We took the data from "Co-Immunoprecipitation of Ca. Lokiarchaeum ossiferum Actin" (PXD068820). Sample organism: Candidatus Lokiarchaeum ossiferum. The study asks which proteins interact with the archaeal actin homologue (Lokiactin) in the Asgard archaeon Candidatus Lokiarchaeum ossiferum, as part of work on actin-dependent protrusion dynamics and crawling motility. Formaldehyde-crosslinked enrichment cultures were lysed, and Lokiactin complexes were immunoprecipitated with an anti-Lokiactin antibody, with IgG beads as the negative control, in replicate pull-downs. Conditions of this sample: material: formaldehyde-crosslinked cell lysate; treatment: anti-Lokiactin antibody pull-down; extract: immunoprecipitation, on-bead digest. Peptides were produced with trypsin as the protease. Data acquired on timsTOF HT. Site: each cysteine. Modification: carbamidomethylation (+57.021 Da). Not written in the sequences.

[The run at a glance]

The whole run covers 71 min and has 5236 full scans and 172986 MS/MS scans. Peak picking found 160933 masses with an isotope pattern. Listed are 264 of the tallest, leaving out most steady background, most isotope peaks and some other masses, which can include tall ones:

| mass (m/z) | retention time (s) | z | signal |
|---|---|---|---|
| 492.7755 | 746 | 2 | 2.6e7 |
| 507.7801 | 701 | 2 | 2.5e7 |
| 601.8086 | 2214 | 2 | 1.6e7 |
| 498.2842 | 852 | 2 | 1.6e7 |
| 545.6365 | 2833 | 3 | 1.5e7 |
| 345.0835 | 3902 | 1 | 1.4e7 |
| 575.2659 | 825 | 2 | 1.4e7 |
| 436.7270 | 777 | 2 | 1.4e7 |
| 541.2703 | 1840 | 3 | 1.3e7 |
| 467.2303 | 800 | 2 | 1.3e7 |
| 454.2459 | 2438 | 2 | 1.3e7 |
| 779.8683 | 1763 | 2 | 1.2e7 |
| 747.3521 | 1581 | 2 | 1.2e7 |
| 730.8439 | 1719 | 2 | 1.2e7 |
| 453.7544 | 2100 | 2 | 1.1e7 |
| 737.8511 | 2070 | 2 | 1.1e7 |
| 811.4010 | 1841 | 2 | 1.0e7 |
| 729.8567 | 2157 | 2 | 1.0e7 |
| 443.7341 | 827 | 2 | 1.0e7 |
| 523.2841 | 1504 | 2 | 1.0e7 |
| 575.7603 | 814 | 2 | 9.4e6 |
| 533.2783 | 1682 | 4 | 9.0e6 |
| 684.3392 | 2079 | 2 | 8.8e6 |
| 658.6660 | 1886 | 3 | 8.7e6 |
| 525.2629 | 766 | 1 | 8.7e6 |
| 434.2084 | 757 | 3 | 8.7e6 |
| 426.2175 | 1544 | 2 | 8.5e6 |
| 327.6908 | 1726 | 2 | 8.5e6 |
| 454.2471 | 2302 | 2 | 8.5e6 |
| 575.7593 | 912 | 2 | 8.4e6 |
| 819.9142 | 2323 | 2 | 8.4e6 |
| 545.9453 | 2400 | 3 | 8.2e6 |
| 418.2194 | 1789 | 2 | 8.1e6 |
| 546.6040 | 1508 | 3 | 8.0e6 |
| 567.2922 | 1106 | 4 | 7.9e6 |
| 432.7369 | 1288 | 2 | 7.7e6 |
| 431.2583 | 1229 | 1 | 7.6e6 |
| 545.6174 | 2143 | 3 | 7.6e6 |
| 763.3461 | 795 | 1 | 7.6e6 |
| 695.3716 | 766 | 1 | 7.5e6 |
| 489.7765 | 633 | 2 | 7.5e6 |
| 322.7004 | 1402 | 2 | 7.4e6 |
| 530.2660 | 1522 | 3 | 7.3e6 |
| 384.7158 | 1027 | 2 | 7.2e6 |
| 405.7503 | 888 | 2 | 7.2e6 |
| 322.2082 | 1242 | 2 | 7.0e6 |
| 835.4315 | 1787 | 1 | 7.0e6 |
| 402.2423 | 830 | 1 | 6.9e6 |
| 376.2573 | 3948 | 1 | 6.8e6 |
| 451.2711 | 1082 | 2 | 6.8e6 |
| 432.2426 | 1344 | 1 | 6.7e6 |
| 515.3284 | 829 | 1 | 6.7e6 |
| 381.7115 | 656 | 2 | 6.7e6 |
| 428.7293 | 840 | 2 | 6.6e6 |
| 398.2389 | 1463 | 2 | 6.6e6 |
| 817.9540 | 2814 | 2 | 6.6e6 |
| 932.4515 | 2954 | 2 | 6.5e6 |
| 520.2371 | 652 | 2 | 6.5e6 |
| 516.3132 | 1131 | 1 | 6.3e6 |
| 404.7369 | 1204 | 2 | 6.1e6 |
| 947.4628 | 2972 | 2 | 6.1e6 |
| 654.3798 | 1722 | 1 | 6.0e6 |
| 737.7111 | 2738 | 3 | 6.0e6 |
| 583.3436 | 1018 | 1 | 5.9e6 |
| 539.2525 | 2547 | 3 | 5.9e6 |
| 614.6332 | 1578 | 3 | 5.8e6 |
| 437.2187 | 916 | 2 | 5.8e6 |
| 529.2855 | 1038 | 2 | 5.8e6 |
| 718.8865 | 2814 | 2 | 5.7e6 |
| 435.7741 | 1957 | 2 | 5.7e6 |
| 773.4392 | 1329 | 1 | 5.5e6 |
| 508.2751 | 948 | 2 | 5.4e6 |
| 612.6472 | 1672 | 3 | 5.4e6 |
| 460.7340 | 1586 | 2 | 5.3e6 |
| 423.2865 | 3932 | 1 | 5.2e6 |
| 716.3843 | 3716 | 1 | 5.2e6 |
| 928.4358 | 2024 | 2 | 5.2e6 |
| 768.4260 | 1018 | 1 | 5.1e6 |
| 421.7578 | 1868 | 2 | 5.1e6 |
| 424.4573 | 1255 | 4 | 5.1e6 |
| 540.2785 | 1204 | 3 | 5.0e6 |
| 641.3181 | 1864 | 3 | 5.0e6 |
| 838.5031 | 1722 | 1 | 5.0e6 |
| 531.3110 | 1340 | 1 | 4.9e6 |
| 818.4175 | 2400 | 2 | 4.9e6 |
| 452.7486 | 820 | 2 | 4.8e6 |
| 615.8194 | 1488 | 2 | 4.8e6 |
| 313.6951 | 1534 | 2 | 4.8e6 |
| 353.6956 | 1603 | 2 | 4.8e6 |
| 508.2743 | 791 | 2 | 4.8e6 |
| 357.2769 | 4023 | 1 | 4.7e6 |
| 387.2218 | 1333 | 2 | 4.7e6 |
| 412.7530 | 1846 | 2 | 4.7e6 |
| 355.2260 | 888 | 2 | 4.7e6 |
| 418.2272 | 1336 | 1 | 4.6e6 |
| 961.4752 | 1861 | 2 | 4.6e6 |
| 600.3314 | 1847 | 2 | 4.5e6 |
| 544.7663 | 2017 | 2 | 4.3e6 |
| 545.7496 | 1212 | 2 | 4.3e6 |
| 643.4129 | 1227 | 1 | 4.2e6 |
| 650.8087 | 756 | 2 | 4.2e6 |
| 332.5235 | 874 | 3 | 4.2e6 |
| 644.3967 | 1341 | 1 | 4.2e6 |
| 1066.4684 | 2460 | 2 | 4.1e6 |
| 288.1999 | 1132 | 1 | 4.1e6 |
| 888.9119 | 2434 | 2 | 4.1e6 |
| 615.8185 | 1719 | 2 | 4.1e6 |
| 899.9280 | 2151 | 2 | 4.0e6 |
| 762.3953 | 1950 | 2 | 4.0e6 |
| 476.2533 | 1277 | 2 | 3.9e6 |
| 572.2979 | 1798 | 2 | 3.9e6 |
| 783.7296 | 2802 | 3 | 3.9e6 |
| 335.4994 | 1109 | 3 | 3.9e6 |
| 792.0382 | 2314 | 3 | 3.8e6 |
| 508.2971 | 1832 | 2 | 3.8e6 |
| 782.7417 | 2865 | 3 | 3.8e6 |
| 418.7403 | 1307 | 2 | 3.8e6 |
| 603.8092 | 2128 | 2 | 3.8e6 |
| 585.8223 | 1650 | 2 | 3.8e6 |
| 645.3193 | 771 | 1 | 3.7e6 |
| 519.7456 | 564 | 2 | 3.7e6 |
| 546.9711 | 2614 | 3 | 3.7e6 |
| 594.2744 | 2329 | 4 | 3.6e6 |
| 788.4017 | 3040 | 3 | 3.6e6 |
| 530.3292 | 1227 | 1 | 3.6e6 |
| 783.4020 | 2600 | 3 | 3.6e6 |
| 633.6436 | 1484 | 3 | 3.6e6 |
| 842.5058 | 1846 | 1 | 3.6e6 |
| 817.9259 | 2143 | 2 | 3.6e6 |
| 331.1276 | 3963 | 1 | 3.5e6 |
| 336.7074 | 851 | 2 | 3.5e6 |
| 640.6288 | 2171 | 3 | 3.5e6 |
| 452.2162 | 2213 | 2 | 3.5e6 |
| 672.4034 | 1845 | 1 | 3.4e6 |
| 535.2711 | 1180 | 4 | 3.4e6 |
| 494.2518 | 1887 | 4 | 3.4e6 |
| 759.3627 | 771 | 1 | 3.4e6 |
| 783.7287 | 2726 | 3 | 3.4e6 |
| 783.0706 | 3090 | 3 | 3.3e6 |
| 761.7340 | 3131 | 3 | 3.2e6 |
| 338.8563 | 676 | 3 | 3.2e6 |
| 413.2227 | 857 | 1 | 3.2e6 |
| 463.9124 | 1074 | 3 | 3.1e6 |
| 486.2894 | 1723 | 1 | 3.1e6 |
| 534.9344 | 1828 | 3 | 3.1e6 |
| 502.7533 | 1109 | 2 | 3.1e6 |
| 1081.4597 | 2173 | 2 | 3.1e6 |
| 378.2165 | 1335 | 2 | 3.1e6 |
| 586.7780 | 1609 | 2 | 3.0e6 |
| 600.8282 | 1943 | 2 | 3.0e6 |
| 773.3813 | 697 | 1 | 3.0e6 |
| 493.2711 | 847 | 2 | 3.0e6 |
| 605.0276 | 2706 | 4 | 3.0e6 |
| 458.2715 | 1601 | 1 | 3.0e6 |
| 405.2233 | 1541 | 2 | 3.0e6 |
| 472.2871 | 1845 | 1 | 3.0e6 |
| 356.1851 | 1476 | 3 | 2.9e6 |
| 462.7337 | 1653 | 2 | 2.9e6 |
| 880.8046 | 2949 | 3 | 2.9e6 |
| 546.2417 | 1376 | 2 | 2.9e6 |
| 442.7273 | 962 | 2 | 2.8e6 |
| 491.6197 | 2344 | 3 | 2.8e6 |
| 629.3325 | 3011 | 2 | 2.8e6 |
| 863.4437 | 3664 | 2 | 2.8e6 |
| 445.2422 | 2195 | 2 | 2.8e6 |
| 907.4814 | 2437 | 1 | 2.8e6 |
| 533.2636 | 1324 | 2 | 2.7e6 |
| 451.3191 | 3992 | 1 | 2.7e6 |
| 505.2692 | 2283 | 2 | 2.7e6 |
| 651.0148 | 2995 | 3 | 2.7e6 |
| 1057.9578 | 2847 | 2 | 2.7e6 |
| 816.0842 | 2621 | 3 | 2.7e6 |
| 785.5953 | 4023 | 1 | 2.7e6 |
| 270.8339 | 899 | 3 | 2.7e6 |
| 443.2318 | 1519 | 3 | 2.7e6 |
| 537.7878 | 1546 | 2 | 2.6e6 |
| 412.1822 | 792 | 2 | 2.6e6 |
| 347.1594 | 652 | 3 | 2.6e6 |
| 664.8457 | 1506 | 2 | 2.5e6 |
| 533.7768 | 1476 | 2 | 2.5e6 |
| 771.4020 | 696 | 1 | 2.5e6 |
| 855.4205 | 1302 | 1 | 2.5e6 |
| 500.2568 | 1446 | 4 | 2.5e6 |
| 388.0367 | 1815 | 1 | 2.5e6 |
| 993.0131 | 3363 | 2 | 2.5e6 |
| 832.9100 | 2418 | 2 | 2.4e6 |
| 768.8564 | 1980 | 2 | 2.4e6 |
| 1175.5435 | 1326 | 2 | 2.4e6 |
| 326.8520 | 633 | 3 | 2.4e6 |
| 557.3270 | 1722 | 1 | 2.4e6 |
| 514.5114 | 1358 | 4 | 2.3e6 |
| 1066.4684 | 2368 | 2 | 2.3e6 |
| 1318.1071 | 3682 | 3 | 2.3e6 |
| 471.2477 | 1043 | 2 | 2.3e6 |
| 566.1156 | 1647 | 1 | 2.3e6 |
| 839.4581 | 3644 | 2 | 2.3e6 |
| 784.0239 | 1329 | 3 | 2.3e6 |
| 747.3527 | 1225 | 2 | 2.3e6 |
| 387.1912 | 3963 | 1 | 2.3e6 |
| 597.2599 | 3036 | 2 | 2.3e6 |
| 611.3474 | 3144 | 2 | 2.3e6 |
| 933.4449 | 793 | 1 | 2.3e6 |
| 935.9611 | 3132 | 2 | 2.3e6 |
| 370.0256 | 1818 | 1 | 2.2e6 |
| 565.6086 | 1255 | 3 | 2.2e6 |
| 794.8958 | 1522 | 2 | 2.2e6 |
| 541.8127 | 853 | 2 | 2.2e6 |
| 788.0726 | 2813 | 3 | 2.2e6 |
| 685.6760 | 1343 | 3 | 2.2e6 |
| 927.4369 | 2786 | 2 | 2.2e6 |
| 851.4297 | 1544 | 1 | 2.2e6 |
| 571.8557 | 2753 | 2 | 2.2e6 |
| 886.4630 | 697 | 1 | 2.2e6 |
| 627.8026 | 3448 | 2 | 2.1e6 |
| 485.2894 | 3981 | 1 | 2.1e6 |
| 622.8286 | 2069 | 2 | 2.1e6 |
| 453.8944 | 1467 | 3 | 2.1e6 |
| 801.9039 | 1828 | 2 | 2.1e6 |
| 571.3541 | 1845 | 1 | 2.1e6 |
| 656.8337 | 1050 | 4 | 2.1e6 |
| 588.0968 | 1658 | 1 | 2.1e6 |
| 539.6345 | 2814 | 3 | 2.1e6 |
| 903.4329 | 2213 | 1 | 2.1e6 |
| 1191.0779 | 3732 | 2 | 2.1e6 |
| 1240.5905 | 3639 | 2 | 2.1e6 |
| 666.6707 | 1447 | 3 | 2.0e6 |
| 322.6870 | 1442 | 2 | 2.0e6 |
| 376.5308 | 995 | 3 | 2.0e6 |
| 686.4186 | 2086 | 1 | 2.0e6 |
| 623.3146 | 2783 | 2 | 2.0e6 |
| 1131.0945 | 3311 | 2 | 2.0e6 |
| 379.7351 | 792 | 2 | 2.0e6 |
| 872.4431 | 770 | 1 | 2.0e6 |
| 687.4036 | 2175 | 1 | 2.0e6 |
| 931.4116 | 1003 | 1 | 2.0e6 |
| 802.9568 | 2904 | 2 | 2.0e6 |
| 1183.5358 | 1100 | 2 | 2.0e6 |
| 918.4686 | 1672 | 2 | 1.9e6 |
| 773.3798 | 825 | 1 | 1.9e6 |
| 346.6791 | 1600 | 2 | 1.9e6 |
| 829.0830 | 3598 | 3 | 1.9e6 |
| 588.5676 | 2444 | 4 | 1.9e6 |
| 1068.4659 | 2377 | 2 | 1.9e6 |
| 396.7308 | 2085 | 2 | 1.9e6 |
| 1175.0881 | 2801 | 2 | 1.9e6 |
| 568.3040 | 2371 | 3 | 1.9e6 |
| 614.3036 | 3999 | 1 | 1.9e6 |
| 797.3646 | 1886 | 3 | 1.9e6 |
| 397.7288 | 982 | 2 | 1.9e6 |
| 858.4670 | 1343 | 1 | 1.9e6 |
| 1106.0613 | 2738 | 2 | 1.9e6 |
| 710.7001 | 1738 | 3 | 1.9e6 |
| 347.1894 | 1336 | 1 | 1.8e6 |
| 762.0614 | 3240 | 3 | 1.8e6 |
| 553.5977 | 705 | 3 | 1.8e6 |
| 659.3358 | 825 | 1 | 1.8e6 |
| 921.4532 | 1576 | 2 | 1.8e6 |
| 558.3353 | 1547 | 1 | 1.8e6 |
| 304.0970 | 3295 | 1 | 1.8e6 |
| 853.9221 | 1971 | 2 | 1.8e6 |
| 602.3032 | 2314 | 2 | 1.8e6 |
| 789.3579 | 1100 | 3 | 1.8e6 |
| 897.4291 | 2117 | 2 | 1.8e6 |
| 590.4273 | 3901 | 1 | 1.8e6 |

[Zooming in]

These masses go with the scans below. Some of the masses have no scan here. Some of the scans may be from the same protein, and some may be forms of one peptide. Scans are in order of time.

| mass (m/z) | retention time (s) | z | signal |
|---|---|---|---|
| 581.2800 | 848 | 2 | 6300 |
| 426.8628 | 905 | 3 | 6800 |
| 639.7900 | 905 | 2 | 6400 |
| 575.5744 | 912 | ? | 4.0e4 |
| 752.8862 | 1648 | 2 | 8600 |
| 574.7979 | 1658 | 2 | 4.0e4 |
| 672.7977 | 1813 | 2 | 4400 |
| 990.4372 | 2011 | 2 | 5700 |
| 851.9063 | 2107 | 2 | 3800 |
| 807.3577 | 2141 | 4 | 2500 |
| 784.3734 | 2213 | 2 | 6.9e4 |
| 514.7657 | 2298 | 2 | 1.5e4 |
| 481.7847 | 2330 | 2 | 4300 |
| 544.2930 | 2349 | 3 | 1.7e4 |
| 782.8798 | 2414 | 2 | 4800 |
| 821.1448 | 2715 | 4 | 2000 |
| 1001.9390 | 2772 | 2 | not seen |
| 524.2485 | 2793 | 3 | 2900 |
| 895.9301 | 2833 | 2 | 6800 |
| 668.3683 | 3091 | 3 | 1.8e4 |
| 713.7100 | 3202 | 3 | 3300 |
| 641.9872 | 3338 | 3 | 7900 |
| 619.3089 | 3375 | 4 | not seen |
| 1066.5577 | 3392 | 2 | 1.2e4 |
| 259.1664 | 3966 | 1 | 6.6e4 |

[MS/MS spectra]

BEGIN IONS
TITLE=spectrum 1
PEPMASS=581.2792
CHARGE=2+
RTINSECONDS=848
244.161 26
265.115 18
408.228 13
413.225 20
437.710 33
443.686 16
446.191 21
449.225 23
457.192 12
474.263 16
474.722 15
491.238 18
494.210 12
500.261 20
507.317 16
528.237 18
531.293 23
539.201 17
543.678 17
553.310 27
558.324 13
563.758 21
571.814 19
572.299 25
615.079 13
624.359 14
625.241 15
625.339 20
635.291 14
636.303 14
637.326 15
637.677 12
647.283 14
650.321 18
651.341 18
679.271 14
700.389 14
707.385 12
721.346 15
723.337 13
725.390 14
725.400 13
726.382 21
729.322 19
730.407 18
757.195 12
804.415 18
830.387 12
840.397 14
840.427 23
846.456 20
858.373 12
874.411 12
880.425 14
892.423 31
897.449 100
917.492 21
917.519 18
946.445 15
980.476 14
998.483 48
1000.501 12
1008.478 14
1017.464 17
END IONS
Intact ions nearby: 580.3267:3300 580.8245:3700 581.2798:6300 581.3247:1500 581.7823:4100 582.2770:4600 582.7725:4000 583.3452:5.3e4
Call: YTGDTAYSRK
Reliability: 98%
Annotation:
ion	m/z
b2+	265.115
y8++	449.225
y9-NH3++	491.238
y4+	553.310
y6-H2O+	707.385
y6+	725.390
y7+	840.427
y8-NH3+	880.425
y8+	897.449
y9-H2O+	980.476
y9+	998.483

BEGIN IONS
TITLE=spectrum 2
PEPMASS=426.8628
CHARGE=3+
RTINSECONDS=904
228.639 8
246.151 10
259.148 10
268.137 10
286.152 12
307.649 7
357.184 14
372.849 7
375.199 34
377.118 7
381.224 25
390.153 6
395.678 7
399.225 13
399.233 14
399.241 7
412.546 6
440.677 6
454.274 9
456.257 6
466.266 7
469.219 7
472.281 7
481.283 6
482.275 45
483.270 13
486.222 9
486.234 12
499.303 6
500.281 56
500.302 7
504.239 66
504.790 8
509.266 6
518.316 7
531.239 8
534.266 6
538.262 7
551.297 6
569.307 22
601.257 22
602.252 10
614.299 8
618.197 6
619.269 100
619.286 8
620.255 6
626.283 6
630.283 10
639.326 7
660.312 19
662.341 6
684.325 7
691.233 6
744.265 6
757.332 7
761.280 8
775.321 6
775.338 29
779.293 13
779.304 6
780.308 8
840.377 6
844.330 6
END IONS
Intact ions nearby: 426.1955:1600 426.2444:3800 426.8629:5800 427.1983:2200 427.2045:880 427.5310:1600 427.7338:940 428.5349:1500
Call: ERITCDEEAR
Reliability: 99%
Annotation:
ion	m/z
b2-H2O+	268.137
b2+	286.152
y3-H2O+	357.184
y3+	375.199
b3-H2O+	381.224
y6++	390.153
b3+	399.233
y7++	440.677
b4-H2O+	482.275
y4-H2O+	486.234
b4+	500.281
y4+	504.239
y5-H2O+	601.257
y5+	619.269
b5+	660.312
b6-H2O+	757.332
y6-H2O+	761.280
b6+	775.338
y6+	779.304

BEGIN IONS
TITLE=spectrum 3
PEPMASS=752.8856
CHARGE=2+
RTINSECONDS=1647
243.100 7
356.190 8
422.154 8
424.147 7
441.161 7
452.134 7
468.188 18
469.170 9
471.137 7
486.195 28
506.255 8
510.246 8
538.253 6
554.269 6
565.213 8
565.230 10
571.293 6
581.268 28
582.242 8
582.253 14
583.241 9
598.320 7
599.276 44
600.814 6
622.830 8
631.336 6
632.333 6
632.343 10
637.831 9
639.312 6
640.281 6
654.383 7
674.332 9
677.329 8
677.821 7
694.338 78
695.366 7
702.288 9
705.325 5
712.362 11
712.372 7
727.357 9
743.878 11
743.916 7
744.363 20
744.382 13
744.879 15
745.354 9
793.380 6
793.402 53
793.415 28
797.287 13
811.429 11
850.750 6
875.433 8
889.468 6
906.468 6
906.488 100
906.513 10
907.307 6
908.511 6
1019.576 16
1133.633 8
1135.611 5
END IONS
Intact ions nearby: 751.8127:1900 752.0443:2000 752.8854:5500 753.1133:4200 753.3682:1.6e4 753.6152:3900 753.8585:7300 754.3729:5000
Call: ENQNIIVSTGTGSGK
Reliability: 99%
Annotation:
ion	m/z
int QNI	356.190
b4-H2O+	468.188
b4-NH3+	469.170
b4+	486.195
y6+	506.255
b5-H2O+	581.268
b5-NH3+	582.253
b5+	599.276
y13-NH3++	622.830
y13++	631.336
y8+	694.338
b6+	712.362
parent-H2O++	743.878
parent-NH3++	744.363
parent-H2O++ iso1	744.382
parent-H2O++ iso2	744.879
y9+	793.402
b7-H2O+	793.415
b7+	811.429
y10-NH3+	889.468
y10+	906.488
y11+	1019.576

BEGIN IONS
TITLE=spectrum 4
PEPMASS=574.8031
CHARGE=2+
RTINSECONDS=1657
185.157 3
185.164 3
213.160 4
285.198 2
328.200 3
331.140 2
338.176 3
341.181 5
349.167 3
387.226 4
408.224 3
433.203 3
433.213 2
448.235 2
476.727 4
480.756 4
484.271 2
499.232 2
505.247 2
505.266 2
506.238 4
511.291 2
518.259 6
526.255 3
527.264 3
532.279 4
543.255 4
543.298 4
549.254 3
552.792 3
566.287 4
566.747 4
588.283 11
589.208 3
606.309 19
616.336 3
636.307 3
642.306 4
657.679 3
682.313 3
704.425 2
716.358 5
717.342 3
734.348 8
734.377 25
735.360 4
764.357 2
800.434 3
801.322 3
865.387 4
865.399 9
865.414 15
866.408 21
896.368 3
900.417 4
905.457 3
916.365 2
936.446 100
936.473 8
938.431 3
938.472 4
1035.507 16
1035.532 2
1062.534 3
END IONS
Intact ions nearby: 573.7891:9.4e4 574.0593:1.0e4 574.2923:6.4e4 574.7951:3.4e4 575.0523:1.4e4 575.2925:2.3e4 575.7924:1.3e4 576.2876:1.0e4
Call: LVAMQTGVSDK
Reliability: 99%
Annotation:
ion	m/z
a2+	185.164
b2+	213.160
y3+	349.167
y8++	433.213
y4+	448.235
y5+	505.266
y10++	518.259
b5+	543.298
parent-NH3++	566.287
y6+	606.309
y7-H2O+	716.358
y7-NH3+	717.342
y7+	734.377
b8+	800.434
y8+	865.414
y9+	936.446
y10+	1035.507

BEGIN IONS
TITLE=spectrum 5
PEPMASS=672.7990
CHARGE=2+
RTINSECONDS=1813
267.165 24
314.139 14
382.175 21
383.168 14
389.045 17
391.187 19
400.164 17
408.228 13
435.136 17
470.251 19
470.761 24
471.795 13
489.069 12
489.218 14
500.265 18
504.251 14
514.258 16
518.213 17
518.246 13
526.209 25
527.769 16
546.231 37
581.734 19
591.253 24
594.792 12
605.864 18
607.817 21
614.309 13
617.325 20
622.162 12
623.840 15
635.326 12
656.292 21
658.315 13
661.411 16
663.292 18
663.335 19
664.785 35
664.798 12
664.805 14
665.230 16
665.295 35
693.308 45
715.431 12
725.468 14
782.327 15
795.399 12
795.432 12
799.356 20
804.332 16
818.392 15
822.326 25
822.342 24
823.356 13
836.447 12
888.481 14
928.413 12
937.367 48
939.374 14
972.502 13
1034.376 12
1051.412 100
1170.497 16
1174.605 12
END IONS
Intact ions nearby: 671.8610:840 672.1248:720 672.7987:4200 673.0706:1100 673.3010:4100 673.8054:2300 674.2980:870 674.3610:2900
Call: MREEFEDNFK
Reliability: 99%
Annotation:
ion	m/z
b3-NH3+	400.164
y3+	408.228
b8++	526.209
b4+	546.231
b5+	693.308
y6-NH3+	782.327
y6+	799.356
b6-H2O+	804.332
b6+	822.342
y7+	928.413
b7+	937.367
b8-NH3+	1034.376
b8+	1051.412

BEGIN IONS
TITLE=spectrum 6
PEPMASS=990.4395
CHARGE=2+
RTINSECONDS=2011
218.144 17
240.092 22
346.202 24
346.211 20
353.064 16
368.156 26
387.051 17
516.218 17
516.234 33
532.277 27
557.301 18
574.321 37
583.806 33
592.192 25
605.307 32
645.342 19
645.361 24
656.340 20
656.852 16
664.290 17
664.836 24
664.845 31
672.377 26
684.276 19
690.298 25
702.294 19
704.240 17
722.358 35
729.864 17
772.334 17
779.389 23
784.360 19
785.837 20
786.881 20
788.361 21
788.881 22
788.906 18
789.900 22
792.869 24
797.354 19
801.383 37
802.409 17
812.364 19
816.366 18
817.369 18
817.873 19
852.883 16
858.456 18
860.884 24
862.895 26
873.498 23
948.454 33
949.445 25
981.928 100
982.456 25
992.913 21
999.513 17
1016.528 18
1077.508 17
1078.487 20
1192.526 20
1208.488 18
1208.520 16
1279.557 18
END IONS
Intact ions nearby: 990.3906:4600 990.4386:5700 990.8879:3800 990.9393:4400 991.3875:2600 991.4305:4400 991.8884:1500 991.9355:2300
Call: MQQQGQAMENMEQIDAK
Reliability: 90%
Annotation:
ion	m/z
b4+	516.218
y5-NH3+	557.301
y5+	574.321
b6-NH3+	684.276
b7+	772.334
y7-NH3+	817.369
y15++	860.884
y8+	948.454
parent-NH3++	981.928
y9+	1077.508
y10+	1208.520
y11+	1279.557

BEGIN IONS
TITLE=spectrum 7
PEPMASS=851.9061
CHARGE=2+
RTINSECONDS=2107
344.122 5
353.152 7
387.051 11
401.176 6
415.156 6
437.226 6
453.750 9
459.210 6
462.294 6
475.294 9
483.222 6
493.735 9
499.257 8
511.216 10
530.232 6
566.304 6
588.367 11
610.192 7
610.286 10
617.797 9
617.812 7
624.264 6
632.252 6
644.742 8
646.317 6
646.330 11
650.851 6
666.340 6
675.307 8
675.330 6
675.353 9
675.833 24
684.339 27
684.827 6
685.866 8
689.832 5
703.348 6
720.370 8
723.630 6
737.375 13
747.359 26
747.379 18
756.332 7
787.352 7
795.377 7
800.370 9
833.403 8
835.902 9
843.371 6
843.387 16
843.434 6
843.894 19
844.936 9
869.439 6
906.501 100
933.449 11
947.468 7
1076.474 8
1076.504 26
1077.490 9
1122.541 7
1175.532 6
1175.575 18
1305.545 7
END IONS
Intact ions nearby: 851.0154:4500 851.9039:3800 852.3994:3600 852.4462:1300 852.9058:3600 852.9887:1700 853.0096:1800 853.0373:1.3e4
Call: NDNALVELSYEHNGK
Reliability: 99%
Annotation:
ion	m/z
b3+	344.122
b4+	415.156
y4-H2O+	437.226
b5-NH3+	511.216
b6-NH3+	610.286
y13++	737.375
parent-NH3++	843.387
parent-NH3++ iso1	843.894
b8+	869.439
y8+	947.468
y9+	1076.504
y10+	1175.575

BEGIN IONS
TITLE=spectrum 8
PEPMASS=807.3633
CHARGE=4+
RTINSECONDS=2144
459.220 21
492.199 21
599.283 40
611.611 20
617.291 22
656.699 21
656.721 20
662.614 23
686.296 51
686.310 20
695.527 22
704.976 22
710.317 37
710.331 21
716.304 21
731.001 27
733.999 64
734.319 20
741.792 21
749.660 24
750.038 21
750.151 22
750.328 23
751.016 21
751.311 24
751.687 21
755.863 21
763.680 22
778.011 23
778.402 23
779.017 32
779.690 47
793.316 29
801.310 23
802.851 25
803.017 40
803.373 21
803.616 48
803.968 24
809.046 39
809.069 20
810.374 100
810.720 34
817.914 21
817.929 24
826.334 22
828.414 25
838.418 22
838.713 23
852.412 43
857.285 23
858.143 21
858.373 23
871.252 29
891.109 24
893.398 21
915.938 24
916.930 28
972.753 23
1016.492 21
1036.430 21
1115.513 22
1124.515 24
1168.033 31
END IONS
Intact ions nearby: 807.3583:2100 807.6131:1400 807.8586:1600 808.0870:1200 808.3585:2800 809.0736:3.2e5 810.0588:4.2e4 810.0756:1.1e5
Call: KTNDSCSVSGCSLEGSHHLAASNLDGYMTK
Reliability: 90%
Annotation:
ion	m/z
b4+	459.220
y5+	599.283
b19+++	686.296
y20+++	731.001
y22+++	779.017
b7+	793.316
parent-H2O++++	802.851
y7-NH3+	810.374
b16-H2O++	826.334
y17++	915.938
b10+	1036.430
y21-H2O++	1115.513
y21++	1124.515
y22++	1168.033

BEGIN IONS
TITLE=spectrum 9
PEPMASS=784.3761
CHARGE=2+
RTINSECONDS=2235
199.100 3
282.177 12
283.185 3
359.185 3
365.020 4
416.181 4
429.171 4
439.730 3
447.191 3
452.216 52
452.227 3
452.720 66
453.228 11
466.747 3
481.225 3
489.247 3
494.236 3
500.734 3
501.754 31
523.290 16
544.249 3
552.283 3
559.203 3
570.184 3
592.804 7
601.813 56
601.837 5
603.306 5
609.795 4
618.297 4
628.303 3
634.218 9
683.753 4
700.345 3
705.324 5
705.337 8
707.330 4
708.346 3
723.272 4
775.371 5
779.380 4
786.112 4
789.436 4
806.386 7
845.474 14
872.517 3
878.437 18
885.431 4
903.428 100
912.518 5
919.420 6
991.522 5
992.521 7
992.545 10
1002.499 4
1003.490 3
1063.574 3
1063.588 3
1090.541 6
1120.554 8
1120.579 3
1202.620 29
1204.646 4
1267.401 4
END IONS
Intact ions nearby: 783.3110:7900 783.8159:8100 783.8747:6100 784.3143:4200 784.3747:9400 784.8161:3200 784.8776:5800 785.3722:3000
Call: no reliable match

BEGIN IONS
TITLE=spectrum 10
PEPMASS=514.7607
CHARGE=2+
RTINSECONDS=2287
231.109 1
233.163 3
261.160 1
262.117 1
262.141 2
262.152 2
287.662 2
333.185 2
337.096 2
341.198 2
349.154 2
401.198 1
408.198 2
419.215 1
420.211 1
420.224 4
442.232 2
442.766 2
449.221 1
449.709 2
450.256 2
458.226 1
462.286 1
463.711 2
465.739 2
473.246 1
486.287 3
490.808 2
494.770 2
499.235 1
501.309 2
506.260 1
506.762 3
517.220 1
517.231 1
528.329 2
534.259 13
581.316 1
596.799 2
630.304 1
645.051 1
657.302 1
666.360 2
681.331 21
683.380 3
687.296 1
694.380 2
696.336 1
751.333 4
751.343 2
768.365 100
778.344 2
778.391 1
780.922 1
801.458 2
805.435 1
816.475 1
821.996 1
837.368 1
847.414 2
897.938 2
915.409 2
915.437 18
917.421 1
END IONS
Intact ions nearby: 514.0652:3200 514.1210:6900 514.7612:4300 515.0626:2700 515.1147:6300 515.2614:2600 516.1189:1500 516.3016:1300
Call: LFSFNSTGR
Reliability: 99%
Annotation:
ion	m/z
a2+	233.163
b2+	261.160
int FN	262.117
y3+	333.185
y4+	420.224
y8-H2O++	449.221
y8-NH3++	449.709
y8++	458.226
y5-NH3+	517.231
y5+	534.259
y6+	681.331
b6+	696.336
y7-NH3+	751.333
y7+	768.365
b8-NH3+	837.368
y8+	915.437

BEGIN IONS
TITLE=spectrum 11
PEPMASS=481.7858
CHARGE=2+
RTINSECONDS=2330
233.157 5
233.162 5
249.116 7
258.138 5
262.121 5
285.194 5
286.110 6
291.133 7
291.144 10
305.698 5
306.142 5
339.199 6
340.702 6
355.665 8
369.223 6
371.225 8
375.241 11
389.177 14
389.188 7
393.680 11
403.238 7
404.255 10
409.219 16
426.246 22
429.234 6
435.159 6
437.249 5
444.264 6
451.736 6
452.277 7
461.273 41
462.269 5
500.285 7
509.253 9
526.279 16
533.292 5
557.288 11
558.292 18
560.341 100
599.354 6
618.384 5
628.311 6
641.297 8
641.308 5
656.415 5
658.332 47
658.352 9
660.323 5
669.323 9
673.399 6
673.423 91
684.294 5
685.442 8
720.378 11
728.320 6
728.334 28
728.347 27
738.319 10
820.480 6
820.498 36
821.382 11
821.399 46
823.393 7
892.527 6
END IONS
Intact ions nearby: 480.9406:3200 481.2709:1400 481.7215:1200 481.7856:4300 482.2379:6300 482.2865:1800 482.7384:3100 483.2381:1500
Call: AAFLVGTVGK
Reliability: 99%
Annotation:
ion	m/z
y3-H2O+	285.194
a4+	375.241
b4+	403.238
y4+	404.255
y5+	461.273
y6+	560.341
y7+	673.423
y8+	820.498

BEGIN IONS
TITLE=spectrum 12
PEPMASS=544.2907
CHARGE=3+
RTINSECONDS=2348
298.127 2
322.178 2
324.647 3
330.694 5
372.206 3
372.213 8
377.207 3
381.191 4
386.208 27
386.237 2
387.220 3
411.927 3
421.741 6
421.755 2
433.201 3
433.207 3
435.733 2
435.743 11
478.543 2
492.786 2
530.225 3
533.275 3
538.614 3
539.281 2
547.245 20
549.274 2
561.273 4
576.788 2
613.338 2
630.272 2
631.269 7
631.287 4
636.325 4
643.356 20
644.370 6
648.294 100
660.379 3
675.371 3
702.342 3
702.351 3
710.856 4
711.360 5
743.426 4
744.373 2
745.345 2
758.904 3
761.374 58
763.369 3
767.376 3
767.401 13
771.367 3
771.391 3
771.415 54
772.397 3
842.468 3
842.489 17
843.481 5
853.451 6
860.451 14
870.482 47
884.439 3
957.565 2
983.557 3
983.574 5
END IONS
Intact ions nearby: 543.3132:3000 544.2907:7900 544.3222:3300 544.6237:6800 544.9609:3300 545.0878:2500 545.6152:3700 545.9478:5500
Call: none found

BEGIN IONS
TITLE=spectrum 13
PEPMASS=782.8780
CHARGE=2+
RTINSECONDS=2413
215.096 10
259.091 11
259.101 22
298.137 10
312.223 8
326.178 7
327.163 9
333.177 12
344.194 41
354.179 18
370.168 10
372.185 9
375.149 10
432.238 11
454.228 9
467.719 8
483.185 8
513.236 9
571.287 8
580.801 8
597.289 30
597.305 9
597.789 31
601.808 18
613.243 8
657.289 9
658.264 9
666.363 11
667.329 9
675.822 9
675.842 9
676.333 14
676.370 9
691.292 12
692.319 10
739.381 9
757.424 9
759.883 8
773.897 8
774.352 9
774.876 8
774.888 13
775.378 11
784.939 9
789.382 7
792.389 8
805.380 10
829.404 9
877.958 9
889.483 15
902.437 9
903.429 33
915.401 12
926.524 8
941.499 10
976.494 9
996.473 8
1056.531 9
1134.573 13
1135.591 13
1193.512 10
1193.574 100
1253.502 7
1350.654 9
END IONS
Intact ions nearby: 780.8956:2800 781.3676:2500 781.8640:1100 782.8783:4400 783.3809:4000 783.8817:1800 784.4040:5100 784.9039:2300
Call: NSGIPTETDFINEK
Reliability: 60%
Annotation:
ion	m/z
b3+	259.101
b4-H2O+	354.179
b4+	372.185
y10++	597.289
y10++ iso1	597.789
int PTETDF	691.292
parent-NH3++	774.352
b9+	915.401
y10+	1193.574

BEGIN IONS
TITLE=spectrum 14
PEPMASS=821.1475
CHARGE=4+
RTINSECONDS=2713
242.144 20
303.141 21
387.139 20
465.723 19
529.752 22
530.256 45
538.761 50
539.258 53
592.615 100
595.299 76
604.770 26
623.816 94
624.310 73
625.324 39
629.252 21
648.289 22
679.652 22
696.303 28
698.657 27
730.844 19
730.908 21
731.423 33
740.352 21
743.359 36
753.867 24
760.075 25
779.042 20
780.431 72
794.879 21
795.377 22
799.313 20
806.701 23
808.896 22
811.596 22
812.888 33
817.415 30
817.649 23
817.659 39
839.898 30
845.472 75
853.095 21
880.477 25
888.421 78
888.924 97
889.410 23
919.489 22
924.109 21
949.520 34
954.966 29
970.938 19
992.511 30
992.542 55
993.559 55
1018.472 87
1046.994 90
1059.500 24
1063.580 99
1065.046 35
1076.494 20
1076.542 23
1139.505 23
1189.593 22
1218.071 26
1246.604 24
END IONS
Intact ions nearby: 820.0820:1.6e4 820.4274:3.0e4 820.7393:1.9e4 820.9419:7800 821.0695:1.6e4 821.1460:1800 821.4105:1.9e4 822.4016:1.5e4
Call: GHDIHSSLTQLGPYPTIDGNVICHETEYK
Reliability: 60%
Annotation:
ion	m/z
b9-H2O++	465.723
b10-H2O++	529.752
b10-NH3++	530.256
b10++	538.761
b10++ iso1	539.258
y15+++	592.615
b11++	595.299
b12++	623.816
b14++	753.867
y14++	839.898
y15++	888.421
y15++ iso1	888.924
y17++	1018.472
y18++	1046.994
b10-NH3+	1059.500
b10+	1076.494
b11+	1189.593
y21++	1218.071
b12+	1246.604

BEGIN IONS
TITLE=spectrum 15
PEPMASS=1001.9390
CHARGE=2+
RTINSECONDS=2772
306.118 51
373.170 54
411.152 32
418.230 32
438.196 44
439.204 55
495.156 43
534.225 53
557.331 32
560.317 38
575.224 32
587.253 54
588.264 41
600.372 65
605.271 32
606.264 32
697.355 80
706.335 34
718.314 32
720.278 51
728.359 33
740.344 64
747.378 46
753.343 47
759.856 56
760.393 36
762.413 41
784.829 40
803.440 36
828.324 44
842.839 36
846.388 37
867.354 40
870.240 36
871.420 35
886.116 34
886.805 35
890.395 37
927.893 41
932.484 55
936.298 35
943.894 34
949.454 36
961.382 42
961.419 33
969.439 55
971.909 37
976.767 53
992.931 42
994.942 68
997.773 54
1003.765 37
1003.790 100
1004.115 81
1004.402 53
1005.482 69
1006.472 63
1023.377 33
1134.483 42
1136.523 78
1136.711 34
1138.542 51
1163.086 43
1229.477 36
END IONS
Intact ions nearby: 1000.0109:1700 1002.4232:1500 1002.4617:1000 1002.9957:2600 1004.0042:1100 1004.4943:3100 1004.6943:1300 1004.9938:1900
Call: ETATAMDFMGGDINESVSK
Reliability: 60%
Annotation:
ion	m/z
b6-H2O+	587.253
b8+	867.354
parent-H2O++	992.931
y10+	1005.482
y11+	1136.523

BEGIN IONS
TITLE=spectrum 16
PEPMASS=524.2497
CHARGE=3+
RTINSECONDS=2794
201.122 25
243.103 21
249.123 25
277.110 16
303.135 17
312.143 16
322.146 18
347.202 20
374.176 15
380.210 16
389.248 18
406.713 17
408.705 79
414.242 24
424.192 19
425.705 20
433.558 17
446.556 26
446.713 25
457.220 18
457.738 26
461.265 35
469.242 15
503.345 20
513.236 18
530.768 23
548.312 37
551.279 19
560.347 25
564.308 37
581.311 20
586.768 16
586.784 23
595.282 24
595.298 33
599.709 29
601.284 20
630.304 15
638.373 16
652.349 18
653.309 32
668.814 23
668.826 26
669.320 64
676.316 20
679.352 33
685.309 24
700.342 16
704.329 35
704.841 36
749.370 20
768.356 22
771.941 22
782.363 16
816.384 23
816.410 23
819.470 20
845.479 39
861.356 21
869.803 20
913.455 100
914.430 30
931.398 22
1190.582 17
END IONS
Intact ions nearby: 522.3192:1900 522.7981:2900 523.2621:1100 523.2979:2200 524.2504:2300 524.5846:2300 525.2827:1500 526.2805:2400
Call: YAFEFPHMSSINK
Reliability: 99%
Annotation:
ion	m/z
y7++	408.705
y4+	461.265
y9++	530.768
y5+	548.312
y10-NH3++	586.768
y10++	595.282
int PHMSSI	653.309
y11++	668.826
y6+	679.352
y12++	704.329
y7+	816.410
y8+	913.455

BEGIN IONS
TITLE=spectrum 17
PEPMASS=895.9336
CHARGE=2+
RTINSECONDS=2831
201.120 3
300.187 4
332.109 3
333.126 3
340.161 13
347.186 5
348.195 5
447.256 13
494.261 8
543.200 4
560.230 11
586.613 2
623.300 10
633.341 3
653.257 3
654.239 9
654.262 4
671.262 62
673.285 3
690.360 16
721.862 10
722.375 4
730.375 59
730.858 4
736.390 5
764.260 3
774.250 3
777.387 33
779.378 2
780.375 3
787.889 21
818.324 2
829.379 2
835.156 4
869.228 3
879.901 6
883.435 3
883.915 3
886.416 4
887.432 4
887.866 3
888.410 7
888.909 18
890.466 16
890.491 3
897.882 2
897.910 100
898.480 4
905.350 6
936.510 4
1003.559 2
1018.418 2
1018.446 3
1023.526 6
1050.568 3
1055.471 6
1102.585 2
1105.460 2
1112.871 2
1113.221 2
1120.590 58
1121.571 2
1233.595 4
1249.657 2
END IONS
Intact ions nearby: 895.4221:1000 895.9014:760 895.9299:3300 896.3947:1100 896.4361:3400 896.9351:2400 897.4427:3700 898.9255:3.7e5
Call: DTDPNQPSSIIEFAEK
Reliability: 99%
Annotation:
ion	m/z
b3+	332.109
int PNQ	340.161
y3+	347.186
y4+	494.261
b5+	543.200
y5+	623.300
b6-H2O+	653.257
b6-NH3+	654.239
b6+	671.262
y13-NH3++	721.862
y13++	730.375
y6+	736.390
y14-NH3++	779.378
y14++	787.889
y8+	936.510
y9+	1023.526
b10+	1055.471
y10-H2O+	1102.585
y10+	1120.590

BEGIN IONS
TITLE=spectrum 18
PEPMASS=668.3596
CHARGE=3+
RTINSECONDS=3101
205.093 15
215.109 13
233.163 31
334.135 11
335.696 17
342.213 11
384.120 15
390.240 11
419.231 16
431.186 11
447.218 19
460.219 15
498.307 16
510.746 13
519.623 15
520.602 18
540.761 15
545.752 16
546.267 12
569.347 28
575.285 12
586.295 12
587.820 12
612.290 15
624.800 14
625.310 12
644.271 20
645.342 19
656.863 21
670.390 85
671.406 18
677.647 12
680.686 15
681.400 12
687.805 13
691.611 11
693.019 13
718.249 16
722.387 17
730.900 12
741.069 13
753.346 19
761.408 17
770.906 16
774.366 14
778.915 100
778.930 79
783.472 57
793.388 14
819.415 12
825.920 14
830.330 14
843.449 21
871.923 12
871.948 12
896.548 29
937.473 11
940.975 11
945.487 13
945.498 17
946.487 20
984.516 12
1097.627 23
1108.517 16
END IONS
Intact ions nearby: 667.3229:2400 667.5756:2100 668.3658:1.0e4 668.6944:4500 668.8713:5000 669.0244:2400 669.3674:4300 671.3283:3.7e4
Call: IFGEPFTNNSLITATHIK
Reliability: 99%
Annotation:
ion	m/z
a2+	233.163
y6++	335.696
a4+	419.231
b4+	447.218
int PFTN	460.219
y4+	498.307
y5+	569.347
y12++	656.863
y6+	670.390
y14++	778.930
y7+	783.472
y15++	843.449
y16++	871.948
y8+	896.548
y17++	945.487
y10+	1097.627

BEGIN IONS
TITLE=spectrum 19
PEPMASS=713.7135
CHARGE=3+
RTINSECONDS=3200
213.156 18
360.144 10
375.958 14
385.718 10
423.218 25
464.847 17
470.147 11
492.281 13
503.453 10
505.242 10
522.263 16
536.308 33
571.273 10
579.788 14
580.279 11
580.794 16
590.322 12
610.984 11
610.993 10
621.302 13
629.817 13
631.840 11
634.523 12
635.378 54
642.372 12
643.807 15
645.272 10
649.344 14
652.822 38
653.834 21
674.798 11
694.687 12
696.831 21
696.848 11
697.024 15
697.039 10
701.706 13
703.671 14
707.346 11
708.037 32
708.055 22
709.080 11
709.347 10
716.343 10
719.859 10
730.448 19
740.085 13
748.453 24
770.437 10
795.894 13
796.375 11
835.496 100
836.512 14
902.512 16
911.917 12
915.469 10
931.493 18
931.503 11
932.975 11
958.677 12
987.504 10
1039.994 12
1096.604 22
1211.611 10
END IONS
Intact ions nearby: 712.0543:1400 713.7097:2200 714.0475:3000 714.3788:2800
Call: FLRPQQGTDNFSIVIFEK
Reliability: 99%
Annotation:
ion	m/z
b6++	385.718
y3+	423.218
b9++	522.263
y4+	536.308
y5+	635.378
b5+	642.372
b11-H2O++	643.807
b11++	652.822
parent-NH3+++	708.037
y6-H2O+	730.448
y6+	748.453
b6+	770.437
y7+	835.496
y16-NH3++	931.493
y9+	1096.604
y10+	1211.611

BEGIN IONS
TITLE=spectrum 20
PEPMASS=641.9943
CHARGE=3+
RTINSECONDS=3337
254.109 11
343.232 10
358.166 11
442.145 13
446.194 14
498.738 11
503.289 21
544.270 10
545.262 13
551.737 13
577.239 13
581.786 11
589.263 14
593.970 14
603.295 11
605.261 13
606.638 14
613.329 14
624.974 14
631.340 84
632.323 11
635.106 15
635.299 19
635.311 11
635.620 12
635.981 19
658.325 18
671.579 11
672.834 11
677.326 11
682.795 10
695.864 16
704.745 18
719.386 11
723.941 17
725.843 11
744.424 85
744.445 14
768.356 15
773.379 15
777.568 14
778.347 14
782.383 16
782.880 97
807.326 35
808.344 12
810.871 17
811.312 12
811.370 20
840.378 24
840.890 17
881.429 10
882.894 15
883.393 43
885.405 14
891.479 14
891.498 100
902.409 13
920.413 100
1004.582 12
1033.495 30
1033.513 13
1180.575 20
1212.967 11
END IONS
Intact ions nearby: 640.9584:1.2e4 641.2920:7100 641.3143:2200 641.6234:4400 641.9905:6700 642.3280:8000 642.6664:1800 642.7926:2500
Call: FEYHETILFLQDQLK
Reliability: 99%
Annotation:
ion	m/z
y4+	503.289
b4+	577.239
b9-H2O++	581.786
y5-H2O+	613.329
y5+	631.340
y6+	744.424
b6+	807.326
y7+	891.498
b7-H2O+	902.409
b7+	920.413
y8+	1004.582
b8+	1033.495
b9+	1180.575

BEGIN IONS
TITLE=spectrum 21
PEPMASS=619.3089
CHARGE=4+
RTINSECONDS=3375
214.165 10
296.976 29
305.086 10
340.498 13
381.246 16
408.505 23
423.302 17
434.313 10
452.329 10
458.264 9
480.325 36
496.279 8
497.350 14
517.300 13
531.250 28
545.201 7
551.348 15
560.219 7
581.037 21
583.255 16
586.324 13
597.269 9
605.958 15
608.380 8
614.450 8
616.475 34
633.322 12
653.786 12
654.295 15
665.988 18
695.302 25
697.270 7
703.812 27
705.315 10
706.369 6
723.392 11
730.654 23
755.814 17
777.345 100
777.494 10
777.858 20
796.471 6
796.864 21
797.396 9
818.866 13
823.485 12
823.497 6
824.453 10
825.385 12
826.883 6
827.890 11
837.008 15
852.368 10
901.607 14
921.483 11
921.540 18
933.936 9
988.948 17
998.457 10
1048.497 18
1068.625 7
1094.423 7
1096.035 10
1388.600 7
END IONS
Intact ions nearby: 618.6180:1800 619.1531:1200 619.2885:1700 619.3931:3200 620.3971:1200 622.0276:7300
Call: GPLLVQDVVFTDEMAHFDRER
Reliability: 90%
Annotation:
ion	m/z
b4+	381.246
b5+	480.325
y8++	531.250
b6+	608.380
y11-NH3++	695.302
y11++	703.812
b7-NH3+	706.369
b7+	723.392
y12++	777.345
y13++	826.883
b9+	921.540
y15++	933.936
y16-H2O++	988.948
b10+	1068.625
y11-H2O+	1388.600

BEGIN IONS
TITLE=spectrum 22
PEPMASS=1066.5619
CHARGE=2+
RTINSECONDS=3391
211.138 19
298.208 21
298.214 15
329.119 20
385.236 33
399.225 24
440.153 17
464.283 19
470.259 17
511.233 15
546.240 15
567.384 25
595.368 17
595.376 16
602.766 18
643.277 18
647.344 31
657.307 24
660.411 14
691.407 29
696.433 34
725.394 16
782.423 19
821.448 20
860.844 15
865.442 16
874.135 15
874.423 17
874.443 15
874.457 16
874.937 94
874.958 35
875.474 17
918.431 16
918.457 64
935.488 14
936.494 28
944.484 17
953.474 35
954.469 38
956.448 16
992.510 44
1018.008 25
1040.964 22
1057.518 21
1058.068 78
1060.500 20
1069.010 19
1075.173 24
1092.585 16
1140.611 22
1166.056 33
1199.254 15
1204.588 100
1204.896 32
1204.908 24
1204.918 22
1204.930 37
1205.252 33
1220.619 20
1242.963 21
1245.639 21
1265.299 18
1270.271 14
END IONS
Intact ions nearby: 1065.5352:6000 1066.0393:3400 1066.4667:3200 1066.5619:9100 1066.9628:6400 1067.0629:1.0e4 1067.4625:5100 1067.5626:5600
Call: LLASPLTSEEVGDEFQLGVK
Reliability: 90%
Annotation:
ion	m/z
b3+	298.214
int SPLT	399.225
b5-H2O+	464.283
a6+	567.384
b6+	595.376
int PLTSEE	657.307
y6+	691.407
b7+	696.433
y16-H2O++	865.442
y16++	874.443
y8-NH3+	918.457
y8+	935.488
y18-H2O++	944.484
y18++	953.474
y9+	992.510
b11+	1140.611
y11+	1220.619

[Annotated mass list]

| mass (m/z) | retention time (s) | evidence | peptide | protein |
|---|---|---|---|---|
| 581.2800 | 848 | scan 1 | YTGDTAYSRK | ATP-dependent RNA helicase SrmB (A0ABY6HL95) |
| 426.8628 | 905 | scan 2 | ERITCDEEAR | ATP-dependent RNA helicase SrmB (A0ABY6HL95) |
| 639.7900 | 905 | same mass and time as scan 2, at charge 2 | ERITCDEEAR | ATP-dependent RNA helicase SrmB (A0ABY6HL95) |
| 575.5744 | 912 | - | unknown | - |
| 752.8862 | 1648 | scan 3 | ENQNIIVSTGTGSGK | ATP-dependent RNA helicase SrmB (A0ABY6HL95) |
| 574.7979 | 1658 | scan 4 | LVAMQTGVSDK | nac |
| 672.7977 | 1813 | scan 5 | MREEFEDNFK | ATP-dependent RNA helicase SrmB (A0ABY6HL95) |
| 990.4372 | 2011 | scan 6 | MQQQGQAMENMEQIDAK | nac |
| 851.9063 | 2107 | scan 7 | NDNALVELSYEHNGK | ATP-dependent RNA helicase SrmB (A0ABY6HL95) |
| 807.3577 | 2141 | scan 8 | KTNDSCSVSGCSLEGSHHLAASNLDGYMTK | Uncharacterized protein (A0ABY6HVS5) |
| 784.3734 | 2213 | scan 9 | unknown | - |
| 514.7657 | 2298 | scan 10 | LFSFNSTGR | ATP-dependent RNA helicase SrmB (A0ABY6HL95) |
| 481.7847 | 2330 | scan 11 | AAFLVGTVGK | ATP-dependent RNA helicase SrmB (A0ABY6HL95) |
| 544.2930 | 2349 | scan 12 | unknown | - |
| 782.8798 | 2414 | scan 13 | NSGIPTETDFINEK (uncertain) | Class I SAM-dependent methyltransferase (A0ABY6HX06), if the peptide is right |
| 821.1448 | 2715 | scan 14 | GHDIHSSLTQLGPYPTIDGNVICHETEYK (uncertain) | ATP-dependent RNA helicase SrmB (A0ABY6HL95), if the peptide is right |
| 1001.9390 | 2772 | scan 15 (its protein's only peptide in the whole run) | ETATAMDFMGGDINESVSK (uncertain) | 3-phenylpropionate-dihydrodiol/cinnamic acid-dihydrodiol dehydrogenase (A0ABY6HVJ1), if the peptide is right (rests on one peptide) |
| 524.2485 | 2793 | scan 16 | YAFEFPHMSSINK | ATP-dependent RNA helicase SrmB (A0ABY6HL95) |
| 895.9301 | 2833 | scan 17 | DTDPNQPSSIIEFAEK | ATP-dependent RNA helicase SrmB (A0ABY6HL95) |
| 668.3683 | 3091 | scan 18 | IFGEPFTNNSLITATHIK | ATP-dependent RNA helicase SrmB (A0ABY6HL95) |
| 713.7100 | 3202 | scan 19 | FLRPQQGTDNFSIVIFEK | ATP-dependent RNA helicase SrmB (A0ABY6HL95) |
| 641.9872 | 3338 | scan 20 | FEYHETILFLQDQLK | ATP-dependent RNA helicase SrmB (A0ABY6HL95) |
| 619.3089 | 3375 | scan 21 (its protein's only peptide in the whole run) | GPLLVQDVVFTDEMAHFDRER | CAT of Bos taurus, a contaminant (rests on one peptide) |
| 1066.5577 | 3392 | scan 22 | LLASPLTSEEVGDEFQLGVK | ATP-dependent RNA helicase SrmB (A0ABY6HL95) |
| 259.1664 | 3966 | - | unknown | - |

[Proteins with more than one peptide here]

- Scans 1, 2, 3, 5, 7, 10, 11, 16, 17, 18, 19, 20 and 22: 13 peptides of ATP-dependent RNA helicase SrmB (NEF87_000481, A0ABY6HL95). These scans cover residues 106-120, 177-186, 298-331, 370-404, 436-445, 619-627, 1007-1016, 1378-1400, 1427-1441 and 1558-1575 of its 1783 residues. Scan 14 may belong here too.
- Scans 4 and 6: 2 peptides of Nascent polypeptide-associated complex protein (nac, A0ABY6HSE3). These scans cover residues 47-63 and 154-164 of its 187 residues.